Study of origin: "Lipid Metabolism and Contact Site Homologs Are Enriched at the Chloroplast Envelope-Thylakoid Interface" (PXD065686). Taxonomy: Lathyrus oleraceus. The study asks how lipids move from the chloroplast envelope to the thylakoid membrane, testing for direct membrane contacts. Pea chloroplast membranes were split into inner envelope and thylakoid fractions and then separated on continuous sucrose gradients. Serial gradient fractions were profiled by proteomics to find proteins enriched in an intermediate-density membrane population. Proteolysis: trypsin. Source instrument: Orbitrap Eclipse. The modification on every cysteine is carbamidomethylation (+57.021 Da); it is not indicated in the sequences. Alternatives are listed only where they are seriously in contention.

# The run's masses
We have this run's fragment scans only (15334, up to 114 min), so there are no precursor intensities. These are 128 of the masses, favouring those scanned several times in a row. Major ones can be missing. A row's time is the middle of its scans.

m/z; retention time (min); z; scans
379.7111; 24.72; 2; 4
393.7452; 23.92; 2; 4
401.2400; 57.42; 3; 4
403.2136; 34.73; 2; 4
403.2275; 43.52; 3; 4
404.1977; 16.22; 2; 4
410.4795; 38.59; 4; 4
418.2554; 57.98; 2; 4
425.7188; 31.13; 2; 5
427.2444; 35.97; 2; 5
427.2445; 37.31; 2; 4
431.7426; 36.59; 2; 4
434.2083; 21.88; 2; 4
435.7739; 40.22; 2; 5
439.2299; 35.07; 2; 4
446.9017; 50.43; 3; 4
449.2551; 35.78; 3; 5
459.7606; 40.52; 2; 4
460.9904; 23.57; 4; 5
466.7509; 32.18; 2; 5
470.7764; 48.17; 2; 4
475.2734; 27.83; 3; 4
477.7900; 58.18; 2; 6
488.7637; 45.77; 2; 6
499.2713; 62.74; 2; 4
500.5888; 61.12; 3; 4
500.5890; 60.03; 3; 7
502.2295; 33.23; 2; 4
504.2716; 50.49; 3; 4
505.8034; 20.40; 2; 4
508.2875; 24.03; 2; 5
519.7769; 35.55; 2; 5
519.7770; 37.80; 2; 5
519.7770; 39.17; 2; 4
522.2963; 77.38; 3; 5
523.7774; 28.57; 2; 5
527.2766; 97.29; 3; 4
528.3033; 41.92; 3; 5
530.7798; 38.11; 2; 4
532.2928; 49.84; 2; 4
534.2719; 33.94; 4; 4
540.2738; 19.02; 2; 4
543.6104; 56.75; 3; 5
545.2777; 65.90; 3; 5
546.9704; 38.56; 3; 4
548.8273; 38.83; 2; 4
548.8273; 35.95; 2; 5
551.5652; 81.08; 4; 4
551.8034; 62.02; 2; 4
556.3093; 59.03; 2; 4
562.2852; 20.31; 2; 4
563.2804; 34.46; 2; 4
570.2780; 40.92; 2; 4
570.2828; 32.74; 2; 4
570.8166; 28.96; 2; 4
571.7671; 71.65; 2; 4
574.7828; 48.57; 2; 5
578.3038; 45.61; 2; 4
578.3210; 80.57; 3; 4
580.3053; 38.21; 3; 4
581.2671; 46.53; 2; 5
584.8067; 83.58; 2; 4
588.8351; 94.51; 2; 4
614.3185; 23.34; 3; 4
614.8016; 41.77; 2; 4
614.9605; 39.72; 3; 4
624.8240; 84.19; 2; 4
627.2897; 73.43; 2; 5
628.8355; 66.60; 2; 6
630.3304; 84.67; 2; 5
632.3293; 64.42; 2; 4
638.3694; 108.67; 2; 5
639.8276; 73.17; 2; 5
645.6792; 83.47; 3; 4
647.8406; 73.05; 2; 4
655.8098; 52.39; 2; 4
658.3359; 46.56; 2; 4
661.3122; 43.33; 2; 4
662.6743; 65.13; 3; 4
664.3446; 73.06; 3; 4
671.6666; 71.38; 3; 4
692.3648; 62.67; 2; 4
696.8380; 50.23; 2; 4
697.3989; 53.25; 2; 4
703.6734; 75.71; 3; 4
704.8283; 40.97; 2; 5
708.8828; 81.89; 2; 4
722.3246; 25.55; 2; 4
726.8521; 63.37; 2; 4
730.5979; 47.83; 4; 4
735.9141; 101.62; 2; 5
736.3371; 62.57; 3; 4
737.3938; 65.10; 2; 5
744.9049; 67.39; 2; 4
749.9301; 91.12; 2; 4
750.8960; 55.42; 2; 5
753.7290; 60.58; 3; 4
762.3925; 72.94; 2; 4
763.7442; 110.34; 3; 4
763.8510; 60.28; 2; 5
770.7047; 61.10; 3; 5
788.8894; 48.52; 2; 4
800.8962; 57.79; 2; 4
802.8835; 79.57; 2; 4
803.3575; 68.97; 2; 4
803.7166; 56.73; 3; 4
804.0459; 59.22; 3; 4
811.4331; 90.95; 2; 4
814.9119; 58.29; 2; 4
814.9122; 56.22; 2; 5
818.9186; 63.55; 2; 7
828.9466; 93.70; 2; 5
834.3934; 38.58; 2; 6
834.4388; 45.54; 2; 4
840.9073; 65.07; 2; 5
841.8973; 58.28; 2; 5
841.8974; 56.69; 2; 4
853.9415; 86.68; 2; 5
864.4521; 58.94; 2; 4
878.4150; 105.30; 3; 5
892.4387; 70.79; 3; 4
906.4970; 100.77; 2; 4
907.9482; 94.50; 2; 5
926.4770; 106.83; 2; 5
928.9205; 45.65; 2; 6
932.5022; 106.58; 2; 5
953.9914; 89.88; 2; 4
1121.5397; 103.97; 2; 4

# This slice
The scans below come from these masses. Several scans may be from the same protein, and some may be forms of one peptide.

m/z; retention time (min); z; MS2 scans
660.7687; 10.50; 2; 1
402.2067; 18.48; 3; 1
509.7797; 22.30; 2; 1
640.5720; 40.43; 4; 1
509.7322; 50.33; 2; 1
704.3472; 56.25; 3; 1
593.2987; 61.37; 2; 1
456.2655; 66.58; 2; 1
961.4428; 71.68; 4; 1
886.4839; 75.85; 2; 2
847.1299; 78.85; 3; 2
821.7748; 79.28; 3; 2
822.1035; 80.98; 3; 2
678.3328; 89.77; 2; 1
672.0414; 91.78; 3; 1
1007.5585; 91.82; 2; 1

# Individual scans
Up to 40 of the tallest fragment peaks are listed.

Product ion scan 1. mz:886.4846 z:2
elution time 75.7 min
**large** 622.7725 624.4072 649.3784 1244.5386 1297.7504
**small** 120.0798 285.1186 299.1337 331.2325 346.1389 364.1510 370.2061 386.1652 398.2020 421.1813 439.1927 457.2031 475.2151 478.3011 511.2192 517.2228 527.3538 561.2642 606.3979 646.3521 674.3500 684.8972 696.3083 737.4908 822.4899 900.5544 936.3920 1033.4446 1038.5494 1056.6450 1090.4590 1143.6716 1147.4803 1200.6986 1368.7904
Proposed sequence: ATSGSAPGSGVYLPPVALK [almost certain]
Source protein: Uncharacterized protein (KIW84_066423, A0A9D5AB61)
What each peak is: 299.1337 b4-H2O, 331.2325 y3, 386.1652 b5-H2O, 398.2020 internal-PGSGV, 457.2031 b6-H2O, 475.2151 b6, 478.3011 internal-PPVAL, 527.3538 y5, 561.2642 internal-PGSGVY, 624.4072 y6, 649.3784 y13++, 684.8972 y14++, 737.4908 y7, 900.5544 y8, 1056.6450 y10, 1143.6716 y11, 1200.6986 y12, 1297.7504 y13, 1368.7904 y14

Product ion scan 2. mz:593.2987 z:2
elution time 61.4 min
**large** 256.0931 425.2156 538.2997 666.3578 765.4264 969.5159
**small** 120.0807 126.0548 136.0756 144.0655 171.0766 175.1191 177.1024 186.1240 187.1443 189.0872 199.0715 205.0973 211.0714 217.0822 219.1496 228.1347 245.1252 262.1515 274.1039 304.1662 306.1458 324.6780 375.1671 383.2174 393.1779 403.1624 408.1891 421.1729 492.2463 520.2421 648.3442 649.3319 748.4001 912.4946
Proposed sequence: DTGFVQIYSR [almost certain]
Source protein: Lipocalin/cytosolic fatty-acid binding domain-containing protein (KIW84_020379, A0A9D4YAG4)
What each peak is: 120.0807 imm F, 136.0756 imm Y, 175.1191 y1, 177.1024 internal-GF-CO, 189.0872 a2, 199.0715 b2-H2O, 205.0973 internal-GF, 217.0822 b2, 228.1347 internal-VQ, 245.1252 y2-NH3, 256.0931 b3-H2O, 262.1515 y2, 274.1039 b3, 304.1662 internal-GFV, 306.1458 internal-TGF, 324.6780 y5-H2O++, 383.2174 y6++, 393.1779 a4, 403.1624 b4-H2O, 408.1891 y3-NH3, 421.1729 b4, 425.2156 y3, 492.2463 a5, 520.2421 b5, 538.2997 y4, 648.3442 y5-H2O, 649.3319 y5-NH3, 666.3578 y5, 748.4001 y6-NH3, 765.4264 y6, 912.4946 y7, 969.5159 y8

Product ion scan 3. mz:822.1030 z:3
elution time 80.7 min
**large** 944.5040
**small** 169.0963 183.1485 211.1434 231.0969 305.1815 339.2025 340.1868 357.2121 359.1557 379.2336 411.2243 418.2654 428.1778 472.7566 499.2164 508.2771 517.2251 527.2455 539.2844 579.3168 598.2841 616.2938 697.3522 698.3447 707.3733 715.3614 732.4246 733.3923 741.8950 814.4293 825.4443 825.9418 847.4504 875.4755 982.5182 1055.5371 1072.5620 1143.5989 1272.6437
Proposed sequence: TEQSAVVVPAPLQ[+0.9840]AQPDSQVLSAK [almost certain]
Source protein: Uncharacterized protein (KIW84_064789, A0A9D4WFA7)
What each peak is: 169.0963 internal-PA, 183.1485 internal-PL-CO, 211.1434 internal-PL, 231.0969 b2, 305.1815 y3, 340.1868 internal-PLQ[+0.9840], 357.2121 internal-SAVV, 359.1557 b3, 379.2336 internal-PAPL, 411.2243 internal-APLQ[+0.9840], 418.2654 y4, 428.1778 b4-H2O, 472.7566 y9++, 499.2164 b5-H2O, 508.2771 internal-PAPLQ[+0.9840], 517.2251 b5, 527.2455 internal-PDSQV, 539.2844 internal-PLQ[+0.9840]AQ, 579.3168 internal-PAPLQ[+0.9840]A, 598.2841 b6-H2O, 616.2938 b6, 697.3522 b7-H2O, 715.3614 b7, 732.4246 y7, 741.8950 y14++, 814.4293 b8, 825.9418 y16++, 847.4504 y8, 875.4755 y17++, 944.5040 y9, 982.5182 b10, 1055.5371 y10-NH3, 1072.5620 y10, 1143.5989 y11, 1272.6437 y12

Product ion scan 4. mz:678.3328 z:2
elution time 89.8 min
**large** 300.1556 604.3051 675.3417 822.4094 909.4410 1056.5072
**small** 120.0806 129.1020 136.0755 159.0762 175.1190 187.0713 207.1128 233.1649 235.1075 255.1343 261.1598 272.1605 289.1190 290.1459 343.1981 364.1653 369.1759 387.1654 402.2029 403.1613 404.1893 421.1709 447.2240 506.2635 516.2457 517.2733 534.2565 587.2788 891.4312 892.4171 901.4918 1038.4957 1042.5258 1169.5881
Proposed sequence: DALFSFASLNDR [almost certain]
Source protein: DUF1995 domain-containing protein (KIW84_064050, A0A9D5A7L0)
What each peak is: 120.0806 imm F, 159.0762 a2, 175.1190 y1, 187.0713 b2, 207.1128 internal-FS-CO, 233.1649 internal-LF-CO, 235.1075 internal-FS, 261.1598 internal-LF, 272.1605 a3, 290.1459 y2, 300.1556 b3, 387.1654 y3-NH3, 404.1893 y3, 447.2240 b4, 506.2635 a5, 516.2457 b5-H2O, 517.2733 y4, 534.2565 b5, 587.2788 y5-NH3, 604.3051 y5, 675.3417 y6, 822.4094 y7, 891.4312 y8-H2O, 892.4171 y8-NH3, 909.4410 y8, 1038.4957 y9-H2O, 1056.5072 y9, 1169.5881 y10

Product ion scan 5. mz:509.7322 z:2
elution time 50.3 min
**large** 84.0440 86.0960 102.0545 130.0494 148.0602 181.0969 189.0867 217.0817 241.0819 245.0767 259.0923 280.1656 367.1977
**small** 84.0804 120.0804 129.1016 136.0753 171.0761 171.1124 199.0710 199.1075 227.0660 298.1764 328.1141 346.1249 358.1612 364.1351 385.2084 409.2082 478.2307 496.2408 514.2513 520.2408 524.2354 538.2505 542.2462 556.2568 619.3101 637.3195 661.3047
Proposed sequence: EDLPTVSEE [almost certain]
Source protein: Rhodanese domain-containing protein (KIW84_052314, A0A9D4WPK6)
What each peak is: 84.0440 imm E-H2O, 86.0960 imm L/I, 102.0545 a1, 130.0494 y1-H2O, 148.0602 y1, 171.1124 internal-PT-CO, 181.0969 internal-PT-H2O, 199.1075 internal-PT, 217.0817 a2, 227.0660 b2-H2O, 245.0767 b2, 259.0923 y2-H2O, 280.1656 internal-PTV-H2O, 298.1764 internal-PTV, 346.1249 y3-H2O, 358.1612 b3, 364.1351 y3, 385.2084 internal-PTVS, 514.2513 internal-PTVSE, 538.2505 b5-H2O, 556.2568 b5, 637.3195 b6-H2O, 661.3047 y6

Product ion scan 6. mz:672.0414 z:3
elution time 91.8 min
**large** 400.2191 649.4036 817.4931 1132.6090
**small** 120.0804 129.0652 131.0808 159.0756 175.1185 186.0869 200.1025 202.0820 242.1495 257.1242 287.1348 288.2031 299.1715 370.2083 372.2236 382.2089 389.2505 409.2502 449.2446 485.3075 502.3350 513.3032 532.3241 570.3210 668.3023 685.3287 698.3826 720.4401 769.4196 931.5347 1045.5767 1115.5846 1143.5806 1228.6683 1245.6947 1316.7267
Proposed sequence: SAQLIGQAISNNPAFITLR [almost certain]
Source protein: Prohibitin (KIW84_073807, A0A9D4VPM9)
What each peak is: 120.0804 imm F, 131.0808 a2, 159.0756 b2, 175.1185 y1, 186.0869 internal-GQ, 200.1025 internal-AQ, 202.0820 internal-SN, 242.1495 internal-QL, 257.1242 internal-GQA, 287.1348 b3, 288.2031 y2, 299.1715 internal-IGQ, 370.2083 internal-IGQA, 372.2236 y3-NH3, 382.2089 b4-H2O, 389.2505 y3, 400.2191 b4, 409.2502 y7++, 485.3075 y4-NH3, 502.3350 y4, 513.3032 b5, 570.3210 b6, 649.4036 y5, 698.3826 b7, 720.4401 y6, 769.4196 b8, 817.4931 y7, 931.5347 y8, 1045.5767 y9, 1115.5846 y10-NH3, 1132.6090 y10, 1228.6683 y11-NH3, 1245.6947 y11, 1316.7267 y12

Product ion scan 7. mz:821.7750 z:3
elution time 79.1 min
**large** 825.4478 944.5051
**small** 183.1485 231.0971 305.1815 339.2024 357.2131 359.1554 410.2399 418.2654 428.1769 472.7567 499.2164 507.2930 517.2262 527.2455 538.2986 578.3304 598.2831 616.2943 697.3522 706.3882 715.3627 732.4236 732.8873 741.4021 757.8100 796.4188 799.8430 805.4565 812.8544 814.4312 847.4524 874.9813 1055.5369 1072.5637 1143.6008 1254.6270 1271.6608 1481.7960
Against scan 3, the neutral mass is about 0.98 Da lighter. The peaks in common include scan 3's y3, y4, y7, y8, y9, y9++, y10 and y11. Shifted by that mass, divided by the ion's charge: that scan's y12 to 1271.6608, y14++ to 741.4021, y16++ to 825.4478, y17++ to 874.9813.
Proposed sequence: TEQSAVVVPAPLQAQPDSQVLSAK [almost certain]
Source protein: Uncharacterized protein (KIW84_064789, A0A9D4WFA7)
What each peak is: 231.0971 b2, 305.1815 y3, 339.2024 internal-PLQ, 357.2131 internal-SAVV, 359.1554 b3, 410.2399 internal-APLQ, 418.2654 y4, 428.1769 b4-H2O, 472.7567 y9++, 499.2164 b5-H2O, 507.2930 internal-PAPLQ, 517.2262 b5, 527.2455 internal-PDSQV, 538.2986 internal-PLQAQ, 578.3304 internal-PAPLQA, 598.2831 b6-H2O, 616.2943 b6, 697.3522 b7-H2O, 715.3627 b7, 732.4236 y7, 732.8873 y14-NH3++, 741.4021 y14++, 796.4188 b8-H2O, 814.4312 b8, 825.4478 y16++, 847.4524 y8, 874.9813 y17++, 944.5051 y9, 1055.5369 y10-NH3, 1072.5637 y10, 1143.6008 y11, 1254.6270 y12-NH3, 1271.6608 y12, 1481.7960 y14

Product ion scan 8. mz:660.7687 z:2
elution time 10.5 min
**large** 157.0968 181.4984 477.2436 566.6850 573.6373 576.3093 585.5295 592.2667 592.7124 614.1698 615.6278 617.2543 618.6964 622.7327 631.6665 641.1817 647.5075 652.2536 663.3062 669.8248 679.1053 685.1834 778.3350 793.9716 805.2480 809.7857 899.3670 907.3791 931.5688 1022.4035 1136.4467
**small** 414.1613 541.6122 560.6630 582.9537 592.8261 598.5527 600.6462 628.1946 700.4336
Proposed sequence: SPNDEDAN[+0.9840]GTGSR [almost certain]
Source protein: Uncharacterized protein (KIW84_064789, A0A9D4WFA7)
What each peak is: 157.0968 a2, 414.1613 b4, 477.2436 y5, 592.2667 y6, 617.2543 y12++, 652.2536 precursor-NH3++, 663.3062 y7, 778.3350 y8, 907.3791 y9, 1022.4035 y10, 1136.4467 y11

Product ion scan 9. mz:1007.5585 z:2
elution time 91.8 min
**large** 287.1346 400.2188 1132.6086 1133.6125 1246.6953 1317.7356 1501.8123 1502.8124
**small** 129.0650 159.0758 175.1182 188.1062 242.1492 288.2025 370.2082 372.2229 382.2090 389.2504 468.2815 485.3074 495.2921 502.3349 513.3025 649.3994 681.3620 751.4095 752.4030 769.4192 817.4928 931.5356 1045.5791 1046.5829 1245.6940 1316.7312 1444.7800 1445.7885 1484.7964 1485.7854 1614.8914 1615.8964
The same neutral mass as scan 6, in a different charge state and at about the same time. Shared peaks include that scan's y4, y5, y7, y8, y9, y10, y11 and y12.
Proposed sequence: SAQLIGQAISNNPAFITLR [almost certain]
Source protein: Prohibitin (KIW84_073807, A0A9D4VPM9)
What each peak is: 159.0758 b2, 175.1182 y1, 242.1492 internal-QL, 287.1346 b3, 288.2025 y2, 370.2082 internal-IGQA, 372.2229 y3-NH3, 382.2090 b4-H2O, 389.2504 y3, 400.2188 b4, 485.3074 y4-NH3, 495.2921 b5-H2O, 502.3349 y4, 513.3025 b5, 649.3994 y5, 681.3620 b7-NH3, 751.4095 y14++, 769.4192 b8, 817.4928 y7, 931.5356 y8, 1045.5791 y9, 1046.5829 y9 13C, 1132.6086 y10, 1133.6125 y10 13C, 1245.6940 y11, 1316.7312 y12, 1444.7800 y13, 1484.7964 y14-NH3, 1501.8123 y14, 1614.8914 y15

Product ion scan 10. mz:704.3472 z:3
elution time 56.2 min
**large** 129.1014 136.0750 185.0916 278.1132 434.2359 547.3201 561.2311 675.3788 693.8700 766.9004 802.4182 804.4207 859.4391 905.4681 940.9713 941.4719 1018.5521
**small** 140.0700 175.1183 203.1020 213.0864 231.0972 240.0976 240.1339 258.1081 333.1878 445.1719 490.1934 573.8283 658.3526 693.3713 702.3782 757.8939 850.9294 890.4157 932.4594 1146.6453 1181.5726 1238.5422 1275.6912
Proposed sequence: ETYNAEQEKLTEQITSAR [almost certain]
Source protein: Mg-protoporphyrin IX chelatase (ChlI, G9FRT5)
What each peak is: 136.0750 imm Y, 175.1183 y1, 203.1020 a2, 213.0864 b2-H2O, 231.0972 b2, 240.0976 internal-EQ-H2O, 258.1081 internal-EQ, 278.1132 internal-YN, 333.1878 y3, 434.2359 y4, 490.1934 b4-H2O, 547.3201 y5, 561.2311 b5-H2O, 573.8283 y10++, 658.3526 y6-NH3, 675.3788 y6, 693.3713 y12-H2O++, 693.8700 y12-NH3++, 702.3782 y12++, 757.8939 y13-H2O++, 766.9004 y13++, 802.4182 y14++, 804.4207 y7, 850.9294 y15-NH3++, 859.4391 y15++, 905.4681 y8, 932.4594 y16-NH3++, 940.9713 y16++, 941.4719 y16++ 13C, 1018.5521 y9, 1146.6453 y10, 1275.6912 y11

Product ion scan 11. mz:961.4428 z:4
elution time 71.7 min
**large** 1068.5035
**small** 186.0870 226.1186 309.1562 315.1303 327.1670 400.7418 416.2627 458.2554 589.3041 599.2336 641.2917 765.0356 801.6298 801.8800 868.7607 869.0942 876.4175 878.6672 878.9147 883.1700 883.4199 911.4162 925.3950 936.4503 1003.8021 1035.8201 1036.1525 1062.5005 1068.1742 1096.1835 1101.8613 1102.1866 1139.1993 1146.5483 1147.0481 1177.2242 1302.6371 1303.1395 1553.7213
Proposed sequence: ANEPQTPPSDSDPSKPNSEITATGEDFDDRIDQLR [highly likely]
Source protein: Uncharacterized protein (KIW84_066423, A0A9D5AB61)
What each peak is: 186.0870 b2, 309.1562 internal-PQT-H2O, 315.1303 b3, 327.1670 internal-PQT, 400.7418 y6++, 416.2627 y3, 458.2554 y7++, 589.3041 y9++, 599.2336 internal-PPSDSD, 641.2917 b6, 868.7607 y23+++, 869.0942 y23+++ 13C, 876.4175 y15++, 1035.8201 y28+++, 1068.1742 y29+++, 1101.8613 y30+++, 1146.5483 y20++, 1147.0481 y20++ 13C, 1302.6371 y23++, 1303.1395 y23++ 13C

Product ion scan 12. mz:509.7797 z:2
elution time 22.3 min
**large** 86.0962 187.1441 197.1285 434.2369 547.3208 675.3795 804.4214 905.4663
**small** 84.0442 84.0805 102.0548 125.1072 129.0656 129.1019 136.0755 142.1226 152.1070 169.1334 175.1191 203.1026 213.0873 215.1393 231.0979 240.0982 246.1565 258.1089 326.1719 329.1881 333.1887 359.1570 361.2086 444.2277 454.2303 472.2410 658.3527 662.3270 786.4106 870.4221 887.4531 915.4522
Against scan 10, this peptide measures about 1092.47 Da lighter. The peaks in common include that scan's y1, y3, y4, y5, y6, y7 and y8.
Proposed sequence: LTEQITSAR [almost certain]
Source protein: Mg-protoporphyrin IX chelatase (ChlI, G9FRT5)
What each peak is: 84.0442 imm E-H2O, 86.0962 imm L/I, 102.0548 imm E, 175.1191 y1, 187.1441 a2, 197.1285 b2-H2O, 203.1026 internal-TE-CO, 213.0873 internal-TE-H2O, 215.1393 b2, 231.0979 internal-TE, 240.0982 internal-EQ-H2O, 246.1565 y2, 258.1089 internal-EQ, 326.1719 b3-H2O, 329.1881 y6-H2O++, 333.1887 y3, 359.1570 internal-TEQ, 434.2369 y4, 454.2303 b4-H2O, 472.2410 b4, 547.3208 y5, 658.3527 y6-NH3, 675.3795 y6, 786.4106 y7-H2O, 804.4214 y7, 887.4531 y8-H2O, 905.4663 y8

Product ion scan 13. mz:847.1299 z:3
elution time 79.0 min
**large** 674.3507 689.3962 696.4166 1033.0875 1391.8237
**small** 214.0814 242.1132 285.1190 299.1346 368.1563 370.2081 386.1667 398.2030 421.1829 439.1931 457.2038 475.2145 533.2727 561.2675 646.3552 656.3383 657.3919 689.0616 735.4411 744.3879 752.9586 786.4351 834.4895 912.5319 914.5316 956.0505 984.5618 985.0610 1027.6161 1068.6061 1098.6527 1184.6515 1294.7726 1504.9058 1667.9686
Relative to scan 1, the neutral mass is about 767.41 Da heavier. Shared peaks include that scan's b6. Moved by the same mass: scan 1's y3 to 1098.6527 (y11 here), y5 to 1294.7726 (y13 here), y6 to 1391.8237 (y14 here), y7 to 1504.9058 (y15 here), y8 to 1667.9686 (y16 here).
Proposed sequence: ATSGSAPGSGVYLPPVALKEPVSGGLK [almost certain]
Source protein: Uncharacterized protein (KIW84_066423, A0A9D5AB61)
What each peak is: 242.1132 b3-H2O, 299.1346 b4-H2O, 386.1667 b5-H2O, 398.2030 internal-PGSGV, 457.2038 b6-H2O, 475.2145 b6, 561.2675 internal-PGSGVY, 657.3919 y7, 696.4166 y14++, 752.9586 y15++, 786.4351 y8, 834.4895 y16++, 912.5319 y18++, 914.5316 y9, 956.0505 y19++, 984.5618 y20++, 985.0610 y20++ 13C, 1027.6161 y10, 1033.0875 y21++, 1068.6061 y22++, 1098.6527 y11, 1294.7726 y13, 1391.8237 y14, 1504.9058 y15, 1667.9686 y16

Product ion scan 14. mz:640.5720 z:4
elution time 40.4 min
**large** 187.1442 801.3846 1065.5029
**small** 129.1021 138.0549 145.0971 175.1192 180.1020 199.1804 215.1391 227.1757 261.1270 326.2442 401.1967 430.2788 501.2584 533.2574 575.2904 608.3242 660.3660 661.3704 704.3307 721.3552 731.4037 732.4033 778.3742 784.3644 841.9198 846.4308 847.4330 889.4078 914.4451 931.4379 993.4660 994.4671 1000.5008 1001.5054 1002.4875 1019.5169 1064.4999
Proposed sequence: IIVACSAGGTM[+15.9949]KPTQNLPEGQQSR [highly likely]
Source protein: Rhodanese domain-containing protein (KIW84_052314, A0A9D4WPK6)
What each peak is: 175.1192 y1, 199.1804 a2, 227.1757 b2, 326.2442 b3, 401.1967 y7++, 575.2904 y5, 704.3307 y6, 778.3742 y22+++, 784.3644 y7-NH3, 801.3846 y7, 914.4451 y17-NH3++, 993.4660 y19-NH3++

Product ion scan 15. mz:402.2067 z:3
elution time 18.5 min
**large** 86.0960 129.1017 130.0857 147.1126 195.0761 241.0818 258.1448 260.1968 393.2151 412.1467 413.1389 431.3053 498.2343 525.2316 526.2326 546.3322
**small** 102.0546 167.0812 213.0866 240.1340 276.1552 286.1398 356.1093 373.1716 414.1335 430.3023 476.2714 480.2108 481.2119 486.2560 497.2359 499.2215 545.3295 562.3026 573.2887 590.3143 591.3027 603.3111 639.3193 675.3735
Proposed sequence: KEDLENSIEK [almost certain]
Source protein: Protein TIC 22-like, chloroplastic (KIW84_071927, A0A9D4VM10)
What each peak is: 86.0960 imm L/I, 102.0546 imm E, 129.1017 y1-H2O, 130.0857 y1-NH3, 147.1126 y1, 240.1340 b2-H2O, 258.1448 b2, 276.1552 y2, 373.1716 b3, 476.2714 y4, 486.2560 b4, 573.2887 y5-NH3, 590.3143 y5

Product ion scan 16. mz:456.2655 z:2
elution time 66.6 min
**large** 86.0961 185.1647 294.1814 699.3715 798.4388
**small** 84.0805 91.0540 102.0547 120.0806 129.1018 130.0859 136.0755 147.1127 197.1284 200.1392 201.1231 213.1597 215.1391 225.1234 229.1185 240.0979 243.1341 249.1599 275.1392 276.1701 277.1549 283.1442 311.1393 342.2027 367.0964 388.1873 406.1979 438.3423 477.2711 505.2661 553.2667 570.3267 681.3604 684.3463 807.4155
Proposed sequence: LVELYFK [almost certain]
Source protein: Lipocalin/cytosolic fatty-acid binding domain-containing protein (KIW84_020379, A0A9D4YAG4)
What each peak is: 84.0805 imm K-NH3, 86.0961 imm L/I, 102.0547 imm E, 120.0806 imm F, 129.1018 y1-H2O, 130.0859 y1-NH3, 136.0755 imm Y, 147.1127 y1, 185.1647 a2, 201.1231 internal-VE-CO, 213.1597 b2, 215.1391 internal-EL-CO, 225.1234 internal-EL-H2O, 229.1185 internal-VE, 243.1341 internal-EL, 276.1701 y2-H2O, 277.1549 y2-NH3, 283.1442 internal-YF-CO, 294.1814 y2, 311.1393 internal-YF, 342.2027 b3, 388.1873 internal-ELY-H2O, 406.1979 internal-ELY, 505.2661 internal-VELY, 553.2667 internal-ELYF, 570.3267 y4, 681.3604 y5-H2O, 699.3715 y5, 798.4388 y6

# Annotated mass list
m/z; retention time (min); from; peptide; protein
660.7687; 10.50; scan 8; SPNDEDAN[+0.9840]GTGSR; Uncharacterized protein (A0A9D4WFA7)
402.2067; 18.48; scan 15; KEDLENSIEK; Protein TIC 22-like, chloroplastic (A0A9D4VM10)
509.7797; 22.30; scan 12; LTEQITSAR; ChlI
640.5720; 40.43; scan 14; IIVACSAGGTM[+15.9949]KPTQNLPEGQQSR; Rhodanese domain-containing protein (A0A9D4WPK6)
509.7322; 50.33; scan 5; EDLPTVSEE; Rhodanese domain-containing protein (A0A9D4WPK6)
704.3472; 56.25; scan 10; ETYNAEQEKLTEQITSAR; ChlI
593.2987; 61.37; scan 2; DTGFVQIYSR; Lipocalin/cytosolic fatty-acid binding domain-containing protein (A0A9D4YAG4)
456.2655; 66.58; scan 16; LVELYFK; Lipocalin/cytosolic fatty-acid binding domain-containing protein (A0A9D4YAG4)
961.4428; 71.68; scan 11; ANEPQTPPSDSDPSKPNSEITATGEDFDDRIDQLR; Uncharacterized protein (A0A9D5AB61)
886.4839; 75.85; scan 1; ATSGSAPGSGVYLPPVALK; Uncharacterized protein (A0A9D5AB61)
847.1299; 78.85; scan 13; ATSGSAPGSGVYLPPVALKEPVSGGLK; Uncharacterized protein (A0A9D5AB61)
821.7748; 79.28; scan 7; TEQSAVVVPAPLQAQPDSQVLSAK; Uncharacterized protein (A0A9D4WFA7)
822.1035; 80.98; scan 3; TEQSAVVVPAPLQ[+0.9840]AQPDSQVLSAK; Uncharacterized protein (A0A9D4WFA7)
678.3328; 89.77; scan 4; DALFSFASLNDR; DUF1995 domain-containing protein (A0A9D5A7L0)
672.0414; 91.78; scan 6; SAQLIGQAISNNPAFITLR; Prohibitin (A0A9D4VPM9)
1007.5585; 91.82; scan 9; SAQLIGQAISNNPAFITLR; Prohibitin (A0A9D4VPM9)

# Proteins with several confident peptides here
- Scans 1, 11 and 13: 3 peptides of Uncharacterized protein (KIW84_066423, A0A9D5AB61). These scans cover residues 33-67 and 89-115 of its 191 residues.
- Scans 2 and 16: 2 peptides of Lipocalin/cytosolic fatty-acid binding domain-containing protein (KIW84_020379, A0A9D4YAG4). These scans cover residues 234-243 and 325-331 of its 331 residues.
- Scans 3, 7 and 8: 2 peptides of Uncharacterized protein (KIW84_064789, A0A9D4WFA7). These scans cover residues 102-125 and 160-172 of its 175 residues.
- Scans 5 and 14: 2 peptides of Rhodanese domain-containing protein (KIW84_052314, A0A9D4WPK6). These scans cover residues 174-197 and 226-234 of its 234 residues.
- Scans 10 and 12: 2 peptides of Mg-protoporphyrin IX chelatase (ChlI, G9FRT5). These scans cover residues 315-332 of its 422 residues.